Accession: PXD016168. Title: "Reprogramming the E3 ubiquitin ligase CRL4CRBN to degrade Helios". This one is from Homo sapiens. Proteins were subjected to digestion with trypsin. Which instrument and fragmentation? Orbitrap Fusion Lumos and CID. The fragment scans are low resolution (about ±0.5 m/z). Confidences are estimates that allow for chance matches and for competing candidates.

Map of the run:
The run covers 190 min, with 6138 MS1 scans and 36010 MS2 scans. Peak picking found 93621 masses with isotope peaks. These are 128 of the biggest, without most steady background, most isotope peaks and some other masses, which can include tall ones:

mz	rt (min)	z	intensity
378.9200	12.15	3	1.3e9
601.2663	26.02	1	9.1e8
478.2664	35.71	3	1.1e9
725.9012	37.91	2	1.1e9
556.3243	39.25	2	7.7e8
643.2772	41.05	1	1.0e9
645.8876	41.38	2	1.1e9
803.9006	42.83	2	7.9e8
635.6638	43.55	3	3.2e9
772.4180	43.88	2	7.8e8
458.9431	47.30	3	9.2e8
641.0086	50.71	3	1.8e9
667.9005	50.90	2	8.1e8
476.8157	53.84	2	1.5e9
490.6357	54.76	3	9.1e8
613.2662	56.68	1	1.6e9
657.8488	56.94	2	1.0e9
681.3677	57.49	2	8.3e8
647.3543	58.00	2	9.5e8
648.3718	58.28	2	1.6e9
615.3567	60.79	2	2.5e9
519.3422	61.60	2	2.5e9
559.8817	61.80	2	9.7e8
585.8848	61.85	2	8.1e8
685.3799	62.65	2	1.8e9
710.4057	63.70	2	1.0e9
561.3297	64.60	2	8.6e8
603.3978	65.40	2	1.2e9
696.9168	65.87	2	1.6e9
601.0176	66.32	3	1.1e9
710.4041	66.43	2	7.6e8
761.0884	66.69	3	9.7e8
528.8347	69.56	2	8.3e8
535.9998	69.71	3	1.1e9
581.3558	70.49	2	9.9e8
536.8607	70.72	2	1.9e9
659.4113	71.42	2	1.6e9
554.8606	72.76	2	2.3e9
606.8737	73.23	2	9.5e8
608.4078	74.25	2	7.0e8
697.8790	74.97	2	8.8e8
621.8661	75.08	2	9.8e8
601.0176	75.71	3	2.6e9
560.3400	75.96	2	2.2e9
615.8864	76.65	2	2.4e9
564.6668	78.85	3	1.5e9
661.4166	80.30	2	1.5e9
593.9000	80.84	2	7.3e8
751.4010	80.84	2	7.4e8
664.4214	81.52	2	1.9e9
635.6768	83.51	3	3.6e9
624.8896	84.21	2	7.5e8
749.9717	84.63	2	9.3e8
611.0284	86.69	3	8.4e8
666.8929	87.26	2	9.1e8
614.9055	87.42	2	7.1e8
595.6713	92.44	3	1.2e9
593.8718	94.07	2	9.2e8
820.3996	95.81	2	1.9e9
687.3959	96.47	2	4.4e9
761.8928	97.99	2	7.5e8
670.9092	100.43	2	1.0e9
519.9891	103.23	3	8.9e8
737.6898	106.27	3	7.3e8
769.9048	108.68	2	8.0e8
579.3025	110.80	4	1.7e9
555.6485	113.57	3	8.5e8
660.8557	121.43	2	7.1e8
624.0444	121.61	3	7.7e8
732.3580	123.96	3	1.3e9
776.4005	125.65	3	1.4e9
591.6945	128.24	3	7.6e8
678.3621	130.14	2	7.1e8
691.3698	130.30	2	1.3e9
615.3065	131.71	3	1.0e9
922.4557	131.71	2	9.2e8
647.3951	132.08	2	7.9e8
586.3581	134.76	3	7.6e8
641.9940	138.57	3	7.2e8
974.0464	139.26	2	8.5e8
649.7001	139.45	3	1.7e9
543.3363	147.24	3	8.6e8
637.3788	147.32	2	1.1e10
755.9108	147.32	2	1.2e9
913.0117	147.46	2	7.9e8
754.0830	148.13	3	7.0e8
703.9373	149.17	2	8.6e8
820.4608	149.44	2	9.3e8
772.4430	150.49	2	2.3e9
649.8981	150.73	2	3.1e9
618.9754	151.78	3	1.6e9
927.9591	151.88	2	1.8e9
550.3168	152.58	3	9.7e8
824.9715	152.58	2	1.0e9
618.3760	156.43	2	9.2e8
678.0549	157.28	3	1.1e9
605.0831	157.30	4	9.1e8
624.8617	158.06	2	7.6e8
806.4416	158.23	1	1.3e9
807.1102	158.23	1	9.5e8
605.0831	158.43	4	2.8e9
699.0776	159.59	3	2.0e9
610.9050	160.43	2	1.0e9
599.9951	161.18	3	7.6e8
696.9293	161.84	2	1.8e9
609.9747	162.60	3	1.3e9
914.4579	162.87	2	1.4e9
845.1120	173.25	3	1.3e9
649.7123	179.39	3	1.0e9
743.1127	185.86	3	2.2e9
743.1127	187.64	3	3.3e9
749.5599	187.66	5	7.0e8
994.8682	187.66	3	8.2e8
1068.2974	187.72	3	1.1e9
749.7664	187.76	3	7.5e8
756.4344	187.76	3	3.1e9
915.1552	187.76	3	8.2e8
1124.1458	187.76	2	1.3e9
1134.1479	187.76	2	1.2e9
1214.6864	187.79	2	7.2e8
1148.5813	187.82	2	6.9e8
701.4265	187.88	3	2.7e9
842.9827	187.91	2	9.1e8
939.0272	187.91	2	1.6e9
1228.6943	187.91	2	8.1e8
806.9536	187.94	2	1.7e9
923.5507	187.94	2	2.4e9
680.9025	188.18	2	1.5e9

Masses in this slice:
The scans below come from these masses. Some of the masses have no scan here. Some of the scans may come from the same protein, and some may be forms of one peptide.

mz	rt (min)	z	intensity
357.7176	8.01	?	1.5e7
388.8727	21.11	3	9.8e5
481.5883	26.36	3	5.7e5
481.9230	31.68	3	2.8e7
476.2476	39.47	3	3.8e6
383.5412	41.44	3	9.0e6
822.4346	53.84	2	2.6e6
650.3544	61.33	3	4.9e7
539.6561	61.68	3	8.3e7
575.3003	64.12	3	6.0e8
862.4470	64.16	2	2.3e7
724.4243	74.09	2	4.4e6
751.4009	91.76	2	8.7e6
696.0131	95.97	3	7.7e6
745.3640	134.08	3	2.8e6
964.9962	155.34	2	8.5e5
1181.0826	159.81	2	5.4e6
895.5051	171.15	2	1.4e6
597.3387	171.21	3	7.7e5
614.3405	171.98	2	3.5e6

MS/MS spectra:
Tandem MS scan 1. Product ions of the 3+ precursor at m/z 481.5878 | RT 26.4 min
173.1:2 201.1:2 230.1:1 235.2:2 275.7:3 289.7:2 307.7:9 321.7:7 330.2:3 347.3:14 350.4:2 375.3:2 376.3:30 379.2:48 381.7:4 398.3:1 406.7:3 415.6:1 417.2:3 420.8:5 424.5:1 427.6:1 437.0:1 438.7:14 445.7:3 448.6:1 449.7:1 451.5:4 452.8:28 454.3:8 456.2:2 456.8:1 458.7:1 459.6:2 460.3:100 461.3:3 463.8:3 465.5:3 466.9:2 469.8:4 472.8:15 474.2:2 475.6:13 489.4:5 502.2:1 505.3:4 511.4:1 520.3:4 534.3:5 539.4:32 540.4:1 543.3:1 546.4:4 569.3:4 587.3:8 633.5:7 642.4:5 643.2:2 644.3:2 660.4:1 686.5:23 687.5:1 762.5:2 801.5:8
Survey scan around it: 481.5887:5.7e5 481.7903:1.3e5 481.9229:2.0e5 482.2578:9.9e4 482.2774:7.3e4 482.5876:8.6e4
Fragment assignments: {"b4++": 379.2, "y2+": 539.4, "y1+": 376.3, "b5++": 452.8, "y3+": 686.5, "parent-H2O+++": 475.6, "y4+": 801.5, "b3++": 321.7, "b3+": 642.4, "y5++": 469.8, "b2+": 505.3, "a1+": 330.2, "b3+ isotope": 643.2, "y2+ isotope": 540.4, "y3+ isotope": 687.5}
ID: [TMT6plex]-QM[Oxidation]HDFYK[TMT6plex]
Reliability: 99%
Source protein: Polycomb group RING finger protein 6 (PCGF6, Q9BYE7)

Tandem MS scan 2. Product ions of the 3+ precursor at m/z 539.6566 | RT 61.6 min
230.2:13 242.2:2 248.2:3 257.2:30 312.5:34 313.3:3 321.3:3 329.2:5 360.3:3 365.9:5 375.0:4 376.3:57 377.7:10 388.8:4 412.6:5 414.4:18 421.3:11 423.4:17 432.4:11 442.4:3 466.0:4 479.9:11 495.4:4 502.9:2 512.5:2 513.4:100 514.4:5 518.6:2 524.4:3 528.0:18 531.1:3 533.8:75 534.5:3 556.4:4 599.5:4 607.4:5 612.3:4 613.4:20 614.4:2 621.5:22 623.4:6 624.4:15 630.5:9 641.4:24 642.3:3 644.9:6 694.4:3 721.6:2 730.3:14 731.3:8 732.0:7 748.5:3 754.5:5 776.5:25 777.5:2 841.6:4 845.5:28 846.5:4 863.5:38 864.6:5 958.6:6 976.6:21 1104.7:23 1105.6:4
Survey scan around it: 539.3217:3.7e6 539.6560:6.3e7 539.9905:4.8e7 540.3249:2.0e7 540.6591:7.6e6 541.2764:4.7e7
Fragment assignments: {"y2+": 513.4, "parent-H2O+++": 533.8, "y1+": 376.3, "b6+": 863.5, "y2++": 257.2, "b6-H2O+": 845.5, "b5+": 776.5, "y3+": 641.4, "b8+": 1104.7, "b9++": 621.5, "b7+": 976.6, "b4+": 613.4, "a2+": 414.4, "b6-H2O++": 423.4, "y3-NH3+": 624.4, "b7-H2O++": 479.9, "y5++": 421.3, "b6++": 432.4, "y4++": 377.7, "y3-H2O+": 623.4, "b7-H2O+": 958.6, "y9++": 644.9, "y2+ isotope": 514.4, "b1+": 329.2, "y4+": 754.5, "b6+ isotope": 864.6, "y5+": 841.6, "b8+ isotope": 1105.6, "b3+": 556.4, "b5++": 388.8, "y2-H2O+": 495.4, "b2+": 442.4, "y3++": 321.3, "y3+ isotope": 642.3, "b4+ isotope": 614.4, "y6++": 502.9, "b5+ isotope": 777.5}
ID: [TMT6plex]-VLNGYSLQHK[TMT6plex]
Reliability: 99%
Source protein: Chromodomain-helicase-DNA-binding protein 4 (CHD4, Q14839)

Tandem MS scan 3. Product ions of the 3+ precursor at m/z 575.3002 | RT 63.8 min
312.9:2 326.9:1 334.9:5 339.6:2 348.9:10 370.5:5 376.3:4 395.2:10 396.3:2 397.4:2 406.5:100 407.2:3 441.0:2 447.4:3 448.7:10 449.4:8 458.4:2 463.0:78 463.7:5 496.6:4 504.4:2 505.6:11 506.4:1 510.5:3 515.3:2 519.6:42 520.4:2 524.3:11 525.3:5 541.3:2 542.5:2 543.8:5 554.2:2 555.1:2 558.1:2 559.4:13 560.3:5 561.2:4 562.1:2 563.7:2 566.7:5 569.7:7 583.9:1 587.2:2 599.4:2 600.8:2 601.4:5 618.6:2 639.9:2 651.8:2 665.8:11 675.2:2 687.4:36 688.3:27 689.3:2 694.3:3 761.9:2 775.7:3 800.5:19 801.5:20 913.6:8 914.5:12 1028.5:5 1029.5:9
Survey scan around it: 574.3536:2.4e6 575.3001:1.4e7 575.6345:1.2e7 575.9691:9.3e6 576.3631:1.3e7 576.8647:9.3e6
Fragment assignments: {"b5++": 406.5, "b6++": 463.0, "b7++": 519.6, "y5+": 687.4, "y6+": 800.5, "b3+": 559.4, "y4+": 524.3, "b9++": 665.8, "b4++": 348.9, "y3+": 395.2, "y7-NH3++ or y7-H2O++": 448.7, "y7+": 913.6, "b3+ isotope": 560.3, "y8+": 1028.5, "y4+ isotope": 525.3, "b11++": 775.7, "b2+": 458.4, "y3+ isotope": 396.3, "b8++": 600.8}
ID: [TMT6plex]-EVTHDLLYEGYR
Reliability: 99%
Source protein: Septin-1 (SEPTIN1, Q8WYJ6)

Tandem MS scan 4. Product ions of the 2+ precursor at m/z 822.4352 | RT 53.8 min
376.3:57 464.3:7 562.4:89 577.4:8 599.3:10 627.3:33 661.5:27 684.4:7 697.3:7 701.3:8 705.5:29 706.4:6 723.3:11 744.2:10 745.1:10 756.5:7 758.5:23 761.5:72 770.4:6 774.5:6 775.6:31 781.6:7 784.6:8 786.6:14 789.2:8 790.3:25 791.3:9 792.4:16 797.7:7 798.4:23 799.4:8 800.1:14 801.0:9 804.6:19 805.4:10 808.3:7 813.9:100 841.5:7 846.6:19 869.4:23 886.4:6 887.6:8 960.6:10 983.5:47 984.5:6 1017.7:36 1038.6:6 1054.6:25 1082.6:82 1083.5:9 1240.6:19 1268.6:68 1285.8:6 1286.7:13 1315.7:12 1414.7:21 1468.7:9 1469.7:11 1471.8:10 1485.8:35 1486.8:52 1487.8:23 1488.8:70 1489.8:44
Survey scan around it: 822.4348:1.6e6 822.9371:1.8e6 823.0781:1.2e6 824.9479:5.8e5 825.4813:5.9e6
Fragment assignments: {"parent-H2O++": 813.9, "y12+": 1315.7, "b12+": 1469.7, "y6+": 723.3, "b6-H2O+": 756.5, "b6+": 774.5}
ID: [TMT6plex]-VAEGTSFPPQEPR
Reliability: 60%
Not ruled out: [TMT6plex]-EREGGPIREESR [20%]
Source protein: Calcineurin-binding protein cabin-1 (CABIN1, Q9Y6J0), if the peptide is right

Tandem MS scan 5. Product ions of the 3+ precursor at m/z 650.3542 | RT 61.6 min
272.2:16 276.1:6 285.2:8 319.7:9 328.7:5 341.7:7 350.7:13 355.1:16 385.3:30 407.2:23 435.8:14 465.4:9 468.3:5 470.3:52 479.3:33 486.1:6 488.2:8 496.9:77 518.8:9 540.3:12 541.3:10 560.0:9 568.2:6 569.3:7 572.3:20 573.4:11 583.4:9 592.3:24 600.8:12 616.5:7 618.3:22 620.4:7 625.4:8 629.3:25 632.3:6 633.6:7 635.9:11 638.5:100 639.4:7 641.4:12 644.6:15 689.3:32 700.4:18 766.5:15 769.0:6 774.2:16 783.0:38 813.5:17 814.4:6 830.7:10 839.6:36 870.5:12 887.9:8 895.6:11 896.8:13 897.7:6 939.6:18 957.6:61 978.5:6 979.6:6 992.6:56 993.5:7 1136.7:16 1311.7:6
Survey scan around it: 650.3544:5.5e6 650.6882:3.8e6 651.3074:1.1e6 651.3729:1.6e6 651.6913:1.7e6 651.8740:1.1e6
Fragment assignments: {"y6+": 638.5, "y9++": 496.9, "b7+": 957.6, "y9+": 992.6, "b13++": 783.0, "b14++": 839.6, "b7++": 479.3, "y3+": 385.3, "b9++": 592.3, "b5++": 407.2, "b4+": 700.4, "b7-H2O+": 939.6, "b5+": 813.5, "y2+": 272.2, "b13-H2O++": 774.2, "y11+": 1136.7, "y7+": 766.5, "parent-H2O+++": 644.6, "b6++": 435.8, "b4++": 350.7, "b6+": 870.5, "y10++ or y15+++": 540.3, "y8+": 895.6, "b14-H2O++": 830.7, "b9-H2O++": 583.4, "y11-H2O++": 560.0, "b8-H2O++": 518.8, "y6++": 319.7, "b3++": 285.2, "b15++": 887.9, "y12++": 625.4, "y12-H2O++": 616.5, "y6+ isotope": 639.4, "y9+ isotope": 993.5, "y6-H2O+": 620.4, "b10+": 1311.7, "b5+ isotope": 814.4, "b2+": 468.3}
ID: [TMT6plex]-THTMLGSPEQPGVIPR
Reliability: 99%
Source protein: Kinesin-like protein KIF22 (KIF22, Q14807)

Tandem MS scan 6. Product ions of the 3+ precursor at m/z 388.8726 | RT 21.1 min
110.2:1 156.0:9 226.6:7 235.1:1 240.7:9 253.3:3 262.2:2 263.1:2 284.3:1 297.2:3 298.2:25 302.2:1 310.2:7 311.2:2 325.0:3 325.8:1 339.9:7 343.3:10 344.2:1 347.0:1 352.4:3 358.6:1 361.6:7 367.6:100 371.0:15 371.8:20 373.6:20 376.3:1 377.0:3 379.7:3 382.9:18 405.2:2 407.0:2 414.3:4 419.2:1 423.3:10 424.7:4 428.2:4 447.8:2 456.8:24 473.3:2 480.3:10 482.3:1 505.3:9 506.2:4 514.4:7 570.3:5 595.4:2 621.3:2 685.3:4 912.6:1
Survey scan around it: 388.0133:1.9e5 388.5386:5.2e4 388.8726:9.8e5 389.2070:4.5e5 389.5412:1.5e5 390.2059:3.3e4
Fragment assignments: {"b3++": 298.2, "b6++": 456.8, "b4++": 371.8, "parent-H2O+++": 382.9, "b2+": 480.3, "b1+ or y6++": 343.3, "y4+": 423.3, "y1+": 156.0, "b2++": 240.7, "b7++": 505.3, "y3+": 310.2, "y5+": 570.3, "b5++": 428.2, "y6+": 685.3, "y2+": 253.3, "b3+": 595.4, "b6-H2O++": 447.8, "b6+": 912.6}
ID: [TMT6plex]-LHDM[Oxidation]LGPH
Reliability: 99%
Source protein: Chromodomain-helicase-DNA-binding protein 4 (CHD4, Q14839)

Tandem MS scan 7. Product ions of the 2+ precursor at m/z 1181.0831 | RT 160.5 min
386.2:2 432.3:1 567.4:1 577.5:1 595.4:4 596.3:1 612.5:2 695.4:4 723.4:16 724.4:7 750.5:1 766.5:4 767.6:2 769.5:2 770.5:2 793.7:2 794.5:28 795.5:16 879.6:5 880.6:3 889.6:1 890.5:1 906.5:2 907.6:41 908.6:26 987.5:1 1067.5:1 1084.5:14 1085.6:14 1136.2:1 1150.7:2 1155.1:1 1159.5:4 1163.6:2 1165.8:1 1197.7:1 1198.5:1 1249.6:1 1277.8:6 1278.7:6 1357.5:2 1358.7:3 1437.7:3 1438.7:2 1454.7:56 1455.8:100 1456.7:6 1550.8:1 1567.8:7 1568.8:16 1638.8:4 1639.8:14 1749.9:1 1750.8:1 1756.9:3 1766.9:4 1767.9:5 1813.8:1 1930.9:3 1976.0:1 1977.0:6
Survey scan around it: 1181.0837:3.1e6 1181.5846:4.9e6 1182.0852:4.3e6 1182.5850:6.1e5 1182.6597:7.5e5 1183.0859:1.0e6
Fragment assignments: {"y12+": 1454.7, "b6+": 907.6, "b5+": 794.5, "b6+ isotope": 908.6, "b4+": 723.4, "b5+ isotope": 795.5, "y9+": 1084.5, "b4+ isotope": 724.4, "y13+": 1567.8, "b9+": 1277.8, "b9+ isotope": 1278.7, "a6+": 879.6, "y15+ isotope": 1767.9, "y14+": 1638.8, "a5+": 766.5, "y15+": 1766.9, "a4+": 695.4, "b3+": 595.4, "y12-NH3+": 1437.7, "y12-NH3+ isotope": 1438.7, "y3+": 386.2, "b15+": 1976.0, "b6-NH3+": 890.5, "a3+": 567.4, "b2+": 432.3, "b6-H2O+": 889.6, "b3+ isotope": 596.3}
ID: [TMT6plex]-TTYQALPC[Carbamidomethyl]LPSMYGYPNR
Reliability: 99%
Source protein: Coatomer subunit alpha (COPA, P53621)

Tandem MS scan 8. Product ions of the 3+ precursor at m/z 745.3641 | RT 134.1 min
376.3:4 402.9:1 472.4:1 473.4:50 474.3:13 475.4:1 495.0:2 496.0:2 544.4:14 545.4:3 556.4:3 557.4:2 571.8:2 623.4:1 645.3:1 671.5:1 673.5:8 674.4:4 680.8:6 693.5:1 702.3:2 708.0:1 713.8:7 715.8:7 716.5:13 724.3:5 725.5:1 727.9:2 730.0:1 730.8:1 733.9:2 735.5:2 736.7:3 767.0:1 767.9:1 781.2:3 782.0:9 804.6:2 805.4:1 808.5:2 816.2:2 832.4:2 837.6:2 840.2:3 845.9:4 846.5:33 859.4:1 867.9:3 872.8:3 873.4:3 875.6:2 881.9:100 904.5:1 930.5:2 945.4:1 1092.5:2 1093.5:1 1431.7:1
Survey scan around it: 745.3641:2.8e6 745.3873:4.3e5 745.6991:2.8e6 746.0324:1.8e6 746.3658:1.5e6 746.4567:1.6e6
Fragment assignments: {"y2+": 473.4, "y3+": 544.4, "y2+ isotope": 474.3, "y4+": 673.5, "b12++": 715.8, "y4+ isotope": 674.4, "b14++": 845.9, "y1+": 376.3, "y3+ isotope": 545.4, "y5+": 804.6, "b8+": 1092.5, "b8+ isotope": 1093.5, "y5+ isotope": 805.4}
ID: C[Carbamidomethyl]C[Carbamidomethyl]NHPYLFPVAAMEAPK[TMT6plex]
Reliability: 99%
Source protein: Chromodomain-helicase-DNA-binding protein 4 (CHD4, Q14839)

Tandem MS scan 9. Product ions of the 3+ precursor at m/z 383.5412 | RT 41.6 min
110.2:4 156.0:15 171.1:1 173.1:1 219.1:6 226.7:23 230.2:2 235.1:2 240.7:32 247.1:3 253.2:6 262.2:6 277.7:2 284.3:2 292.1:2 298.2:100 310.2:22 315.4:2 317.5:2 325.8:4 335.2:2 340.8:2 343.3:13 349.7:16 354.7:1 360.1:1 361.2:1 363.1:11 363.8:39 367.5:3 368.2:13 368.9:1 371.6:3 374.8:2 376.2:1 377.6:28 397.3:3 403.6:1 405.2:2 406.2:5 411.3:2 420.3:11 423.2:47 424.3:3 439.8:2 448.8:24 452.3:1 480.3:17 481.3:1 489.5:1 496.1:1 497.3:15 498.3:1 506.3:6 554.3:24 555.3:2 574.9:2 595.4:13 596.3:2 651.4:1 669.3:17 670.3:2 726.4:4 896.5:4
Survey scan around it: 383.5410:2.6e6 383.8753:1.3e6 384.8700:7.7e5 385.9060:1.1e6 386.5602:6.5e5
Against scan 6, this peptide measures about 15.99 Da lighter. Recurring here: that scan's b2+, b2++, b3+, b3++, y1+, y2+, y3+ and y4+. Shifted by that mass, divided by the ion's charge: scan 6's b4++ to 363.8, b5++ to 420.3, b6+ to 896.5, b6++ to 448.8, b7++ to 497.3.
Fragment assignments: {"b3++": 298.2, "y4+": 423.2, "b4++": 363.8, "b2++": 240.7, "parent-H2O+++": 377.6, "b6++": 448.8, "y5+": 554.3, "y3+": 310.2, "y6+": 669.3, "b2+": 480.3, "b7++": 497.3, "y1+": 156.0, "b3+": 595.4, "b1+": 343.3, "b5++": 420.3, "y2+": 253.2, "b4+": 726.4, "imm H": 110.2, "b6+": 896.5, "y4+ isotope": 424.3, "b5-H2O++": 411.3, "y5++": 277.7, "y5+ isotope": 555.3, "a1+": 315.4, "b6-H2O++": 439.8, "y2-H2O+": 235.1, "y3-H2O+": 292.1, "b3+ isotope": 596.3, "y6+ isotope": 670.3, "b2+ isotope": 481.3}
ID: [TMT6plex]-LHDMLGPH
Reliability: 99%
Source protein: Chromodomain-helicase-DNA-binding protein 4 (CHD4, Q14839)

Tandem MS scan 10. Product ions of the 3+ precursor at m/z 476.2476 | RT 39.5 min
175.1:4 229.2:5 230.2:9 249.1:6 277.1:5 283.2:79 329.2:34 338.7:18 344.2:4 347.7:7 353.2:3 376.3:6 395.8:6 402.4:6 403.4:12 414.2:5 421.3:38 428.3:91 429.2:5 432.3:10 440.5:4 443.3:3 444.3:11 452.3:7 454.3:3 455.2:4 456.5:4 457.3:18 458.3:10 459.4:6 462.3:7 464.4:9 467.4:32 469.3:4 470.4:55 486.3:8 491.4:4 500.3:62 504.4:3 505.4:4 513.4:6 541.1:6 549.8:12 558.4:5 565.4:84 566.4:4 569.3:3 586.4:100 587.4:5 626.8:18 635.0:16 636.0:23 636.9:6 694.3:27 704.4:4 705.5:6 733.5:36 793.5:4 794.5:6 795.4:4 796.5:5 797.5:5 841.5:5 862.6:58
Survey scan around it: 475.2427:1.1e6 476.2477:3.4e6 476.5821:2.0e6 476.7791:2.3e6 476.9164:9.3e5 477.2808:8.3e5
Fragment assignments: {"b3+": 586.4, "y4+": 428.3, "y5+": 565.4, "y5++": 283.2, "b6++": 500.3, "b5+": 862.6, "parent-H2O+++": 470.4, "y7++": 421.3, "b4+": 733.5, "y3+": 329.2, "y6+": 694.3, "b2+": 457.3, "b9++": 626.8, "y6-H2O++": 338.7, "y9++ or b7++": 549.8, "y6++": 347.7, "b3+ isotope": 587.4, "y7+": 841.5, "a3+": 558.4, "y4+ isotope": 429.2, "y1+": 175.1, "y5+ isotope": 566.4, "b3-NH3+": 569.3}
ID: [TMT6plex]-VQEFEHVN[Ammonia-loss]GR
Reliability: 70%
Source protein: Chromodomain-helicase-DNA-binding protein 4 (CHD4, Q14839), if the peptide is right

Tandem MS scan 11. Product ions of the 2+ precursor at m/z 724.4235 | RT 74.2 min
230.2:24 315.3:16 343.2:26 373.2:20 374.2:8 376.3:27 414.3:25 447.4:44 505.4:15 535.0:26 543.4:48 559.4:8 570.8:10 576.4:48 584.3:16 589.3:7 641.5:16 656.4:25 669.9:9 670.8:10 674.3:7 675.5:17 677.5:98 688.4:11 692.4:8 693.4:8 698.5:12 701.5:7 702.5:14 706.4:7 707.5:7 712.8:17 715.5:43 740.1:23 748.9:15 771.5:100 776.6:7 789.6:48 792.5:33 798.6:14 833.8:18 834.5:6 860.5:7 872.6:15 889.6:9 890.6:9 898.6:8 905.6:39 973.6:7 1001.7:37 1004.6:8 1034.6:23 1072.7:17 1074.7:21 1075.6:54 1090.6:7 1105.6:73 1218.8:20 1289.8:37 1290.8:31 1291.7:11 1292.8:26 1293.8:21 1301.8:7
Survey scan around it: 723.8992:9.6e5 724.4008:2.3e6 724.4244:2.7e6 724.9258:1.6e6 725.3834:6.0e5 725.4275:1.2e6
Fragment assignments: {"b5+": 771.5, "y4+": 677.5, "y8+": 1105.6, "y3+": 576.4, "b3+": 543.4, "y2+": 447.4, "parent-H2O++": 715.5, "y6+": 905.6, "b7+": 1001.7, "y5+": 792.5, "y1+": 376.3, "b1+": 343.2, "b4+": 656.4, "b2+": 414.3, "y7+": 1034.6, "b8+": 1072.7, "a1+": 315.3, "b6+": 872.6, "y3-NH3+": 559.4, "a7+": 973.6}
ID: [TMT6plex]-IAELDTEAK[TMT6plex]
Reliability: 99%
Source protein: Chromodomain-helicase-DNA-binding protein 6 (CHD6, Q8TD26)

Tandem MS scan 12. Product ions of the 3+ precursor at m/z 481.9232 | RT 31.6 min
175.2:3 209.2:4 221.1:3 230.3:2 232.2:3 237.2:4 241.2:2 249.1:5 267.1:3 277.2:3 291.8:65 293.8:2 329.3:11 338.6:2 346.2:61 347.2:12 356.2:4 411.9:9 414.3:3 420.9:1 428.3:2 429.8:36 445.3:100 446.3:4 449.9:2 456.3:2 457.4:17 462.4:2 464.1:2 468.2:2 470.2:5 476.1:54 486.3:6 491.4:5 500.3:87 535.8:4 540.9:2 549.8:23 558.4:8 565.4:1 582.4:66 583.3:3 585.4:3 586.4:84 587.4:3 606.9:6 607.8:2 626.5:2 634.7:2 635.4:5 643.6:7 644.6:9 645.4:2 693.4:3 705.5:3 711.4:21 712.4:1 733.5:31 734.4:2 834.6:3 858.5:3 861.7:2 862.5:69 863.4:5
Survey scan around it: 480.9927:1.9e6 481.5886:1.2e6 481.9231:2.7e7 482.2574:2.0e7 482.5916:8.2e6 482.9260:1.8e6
Fragment assignments: {"y4+": 445.3, "b6++": 500.3, "b3+": 586.4, "b5+": 862.5, "y5+": 582.4, "y5++": 291.8, "y3+": 346.2, "parent-H2O+++": 476.1, "y7++": 429.8, "b4+": 733.5, "y6+": 711.4, "b2+": 457.4, "b1+": 329.3, "a3+ or y9++": 558.4, "b8++": 606.9, "b9++": 635.4, "b5+ isotope": 863.4, "y6++": 356.2, "y4+ isotope": 446.3, "y5+ isotope": 583.3, "y7+": 858.5, "y2+": 232.2, "y6-H2O+": 693.4, "y1+": 175.2, "a4+": 705.5, "b3+ isotope": 587.4, "y4-NH3+": 428.3, "b4+ isotope": 734.4, "y6+ isotope": 712.4}
ID: [TMT6plex]-VQEFEHVNGR
Reliability: 99%
Source protein: Chromodomain-helicase-DNA-binding protein 4 (CHD4, Q14839)

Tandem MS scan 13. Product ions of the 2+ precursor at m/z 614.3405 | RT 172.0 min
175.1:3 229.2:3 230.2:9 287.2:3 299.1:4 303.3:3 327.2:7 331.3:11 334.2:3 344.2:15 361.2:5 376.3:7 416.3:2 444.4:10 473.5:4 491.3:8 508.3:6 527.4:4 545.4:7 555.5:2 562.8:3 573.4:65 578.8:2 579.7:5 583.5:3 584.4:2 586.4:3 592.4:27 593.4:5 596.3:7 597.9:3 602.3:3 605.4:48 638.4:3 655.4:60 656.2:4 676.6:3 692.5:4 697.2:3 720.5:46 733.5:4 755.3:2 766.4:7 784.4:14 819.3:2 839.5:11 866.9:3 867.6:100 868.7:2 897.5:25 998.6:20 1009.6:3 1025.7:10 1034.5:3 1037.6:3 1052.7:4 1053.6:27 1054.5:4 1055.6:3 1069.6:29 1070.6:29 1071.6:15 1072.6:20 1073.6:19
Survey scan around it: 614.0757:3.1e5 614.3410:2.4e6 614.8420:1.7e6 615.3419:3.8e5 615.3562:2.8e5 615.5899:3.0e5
Fragment assignments: {"b5+": 867.6, "b3+": 573.4, "y4+": 655.4, "parent-H2O++": 605.4, "b4+": 720.5, "b6+": 1053.6, "y6+": 897.5, "y2-NH3+": 344.2, "y5+": 784.4, "a5+": 839.5, "b1+": 331.3, "b2+": 444.4, "a6+": 1025.7, "y3-NH3+": 491.3, "y5-H2O+": 766.4, "a3+": 545.4, "y3+": 508.3, "y2+": 361.2, "a4+": 692.5, "y4+ isotope": 656.2, "b6+ isotope": 1054.5, "y4-NH3+": 638.4, "a1+": 303.3, "y1+": 175.1, "b3-H2O+": 555.5, "a2+": 416.3, "b5+ isotope": 868.7}
ID: [TMT6plex]-TLEFFWR
Reliability: 99%
Source protein: Alpha-mannosidase 2 (MAN2A1, Q16706)

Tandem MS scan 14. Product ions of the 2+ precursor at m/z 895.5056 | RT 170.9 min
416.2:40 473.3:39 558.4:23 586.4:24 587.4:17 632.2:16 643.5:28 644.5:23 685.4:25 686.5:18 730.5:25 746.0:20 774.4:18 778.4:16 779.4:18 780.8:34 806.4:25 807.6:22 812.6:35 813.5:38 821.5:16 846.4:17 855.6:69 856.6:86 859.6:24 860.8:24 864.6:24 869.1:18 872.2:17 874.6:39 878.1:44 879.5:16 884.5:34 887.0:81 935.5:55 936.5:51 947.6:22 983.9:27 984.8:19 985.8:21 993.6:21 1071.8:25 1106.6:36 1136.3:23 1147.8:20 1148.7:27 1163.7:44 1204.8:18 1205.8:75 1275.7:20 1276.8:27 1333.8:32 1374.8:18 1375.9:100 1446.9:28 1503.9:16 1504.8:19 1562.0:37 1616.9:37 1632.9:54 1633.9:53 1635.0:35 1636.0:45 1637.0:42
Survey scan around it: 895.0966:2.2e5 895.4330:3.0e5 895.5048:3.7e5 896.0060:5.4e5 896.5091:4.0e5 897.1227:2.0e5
Fragment assignments: {"y9+": 855.6, "b7+": 935.5, "b2+": 416.2, "b3+": 473.3, "b5+": 643.5, "b6+": 806.4, "y7+": 685.4, "b4+": 586.4, "a4+": 558.4, "y11+": 1147.8, "b11+": 1275.7, "y15+ isotope": 1504.8, "y14+": 1374.8, "y12+": 1204.8, "a6+": 778.4, "y15+": 1503.9}
ID: [TMT6plex]-GEGLGYEGLGLGIGLR
Reliability: 99%
Source protein: Histone-lysine N-methyltransferase SETD1B (SETD1B, Q9UPS6)

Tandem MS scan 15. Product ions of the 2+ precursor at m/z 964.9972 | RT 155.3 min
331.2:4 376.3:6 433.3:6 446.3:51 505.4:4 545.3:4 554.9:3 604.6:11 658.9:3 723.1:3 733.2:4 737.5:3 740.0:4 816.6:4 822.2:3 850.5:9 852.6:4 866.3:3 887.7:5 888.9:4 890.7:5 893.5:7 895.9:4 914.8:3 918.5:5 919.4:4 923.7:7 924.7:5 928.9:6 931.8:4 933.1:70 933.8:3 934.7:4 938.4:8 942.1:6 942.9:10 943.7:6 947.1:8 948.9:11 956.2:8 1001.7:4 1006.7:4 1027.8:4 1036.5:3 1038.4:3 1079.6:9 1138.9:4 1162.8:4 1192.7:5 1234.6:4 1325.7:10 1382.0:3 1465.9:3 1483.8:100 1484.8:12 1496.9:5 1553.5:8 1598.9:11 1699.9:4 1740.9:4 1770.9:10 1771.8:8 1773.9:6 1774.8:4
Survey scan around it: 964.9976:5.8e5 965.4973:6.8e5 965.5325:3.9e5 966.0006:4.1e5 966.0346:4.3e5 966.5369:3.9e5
Fragment assignments: {"y10+": 1483.8, "b2+": 446.3, "y10+ isotope": 1484.8, "y3+": 604.6, "y11+": 1598.9, "b9+": 1325.7, "y6+": 1079.6, "b6+": 850.5, "parent-H2O++": 956.2, "y5+": 893.5, "y1+": 376.3, "y7+": 1192.7, "b1+": 331.2, "y2+": 505.4, "y10-H2O+": 1465.9, "b5+": 737.5, "b7+": 1036.5}
ID: [TMT6plex]-TN[Deamidated]GSFLWC[Carbamidomethyl]EVEK[TMT6plex]
Reliability: 98%
Source protein: Activating signal cointegrator 1 complex subunit 3 (ASCC3, Q8N3C0)

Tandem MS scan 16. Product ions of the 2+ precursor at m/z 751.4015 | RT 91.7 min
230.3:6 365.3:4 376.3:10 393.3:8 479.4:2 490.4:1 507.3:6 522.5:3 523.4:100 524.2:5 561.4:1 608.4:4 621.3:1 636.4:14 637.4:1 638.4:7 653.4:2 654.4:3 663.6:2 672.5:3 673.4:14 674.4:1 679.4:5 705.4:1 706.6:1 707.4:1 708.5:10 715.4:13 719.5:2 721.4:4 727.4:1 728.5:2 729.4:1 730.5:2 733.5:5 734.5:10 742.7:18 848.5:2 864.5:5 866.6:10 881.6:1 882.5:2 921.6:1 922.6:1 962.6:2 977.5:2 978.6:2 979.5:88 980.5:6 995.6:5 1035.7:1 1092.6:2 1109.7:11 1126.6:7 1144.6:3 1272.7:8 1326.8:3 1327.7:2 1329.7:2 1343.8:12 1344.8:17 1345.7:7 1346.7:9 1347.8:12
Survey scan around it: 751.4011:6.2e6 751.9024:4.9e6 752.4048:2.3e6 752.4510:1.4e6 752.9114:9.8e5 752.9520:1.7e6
Fragment assignments: {"y2+": 523.4, "b6+": 979.5, "parent-H2O++": 742.7, "b3+": 636.4, "y7+": 1109.7, "y5+": 866.6, "y1+": 376.3, "y4-NH3+": 734.5, "b1+": 393.3, "b7+": 1126.6, "y3+": 638.4, "b2+": 507.3, "b6+ isotope": 980.5, "b5+": 864.5, "y6+": 995.6, "a1+": 365.3, "a3+": 608.4, "y6-NH3+": 978.6, "a2+": 479.4, "b3+ isotope": 637.4}
ID: [TMT6plex]-YNEDLDFK[TMT6plex]
Reliability: 99%
Source protein: Chromodomain-helicase-DNA-binding protein 6 (CHD6, Q8TD26)

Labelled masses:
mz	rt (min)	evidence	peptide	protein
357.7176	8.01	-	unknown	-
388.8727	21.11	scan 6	[TMT6plex]-LHDM[Oxidation]LGPH	CHD4
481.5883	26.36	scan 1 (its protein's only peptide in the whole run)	[TMT6plex]-QM[Oxidation]HDFYK[TMT6plex]	PCGF6 (rests on one peptide)
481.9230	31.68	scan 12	[TMT6plex]-VQEFEHVNGR	CHD4
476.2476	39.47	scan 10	[TMT6plex]-VQEFEHVN[Ammonia-loss]GR (uncertain)	CHD4, if the peptide is right
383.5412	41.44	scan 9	[TMT6plex]-LHDMLGPH	CHD4
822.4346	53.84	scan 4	[TMT6plex]-VAEGTSFPPQEPR (uncertain)	CABIN1, if the peptide is right
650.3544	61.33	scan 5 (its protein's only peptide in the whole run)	[TMT6plex]-THTMLGSPEQPGVIPR	KIF22 (rests on one peptide)
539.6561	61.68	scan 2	[TMT6plex]-VLNGYSLQHK[TMT6plex]	CHD4
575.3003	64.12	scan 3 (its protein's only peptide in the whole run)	[TMT6plex]-EVTHDLLYEGYR	SEPTIN1 (rests on one peptide)
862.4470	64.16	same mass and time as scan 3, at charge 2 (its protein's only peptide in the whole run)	[TMT6plex]-EVTHDLLYEGYR	SEPTIN1 (rests on one peptide)
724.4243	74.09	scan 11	[TMT6plex]-IAELDTEAK[TMT6plex]	CHD6
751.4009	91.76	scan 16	[TMT6plex]-YNEDLDFK[TMT6plex]	CHD6
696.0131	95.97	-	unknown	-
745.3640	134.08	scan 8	C[Carbamidomethyl]C[Carbamidomethyl]NHPYLFPVAAMEAPK[TMT6plex]	CHD4
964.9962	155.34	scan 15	[TMT6plex]-TN[Deamidated]GSFLWC[Carbamidomethyl]EVEK[TMT6plex]	ASCC3
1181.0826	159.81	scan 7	[TMT6plex]-TTYQALPC[Carbamidomethyl]LPSMYGYPNR	COPA
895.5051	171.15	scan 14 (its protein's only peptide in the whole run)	[TMT6plex]-GEGLGYEGLGLGIGLR	SETD1B (rests on one peptide)
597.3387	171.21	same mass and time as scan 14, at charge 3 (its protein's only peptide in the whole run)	[TMT6plex]-GEGLGYEGLGLGIGLR	SETD1B (rests on one peptide)
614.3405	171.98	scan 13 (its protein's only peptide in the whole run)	[TMT6plex]-TLEFFWR	MAN2A1 (rests on one peptide)

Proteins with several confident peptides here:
- Scans 2, 6, 8, 9 and 12: 4 peptides of Chromodomain-helicase-DNA-binding protein 4 (CHD4, Q14839). These scans cover residues 888-897, 946-953, 1018-1034 and 1506-1515 of its 1912 residues. Scan 10 may belong here too.
- Scans 11 and 16: 2 peptides of Chromodomain-helicase-DNA-binding protein 6 (CHD6, Q8TD26). These scans cover residues 247-254 and 1029-1037 of its 2715 residues.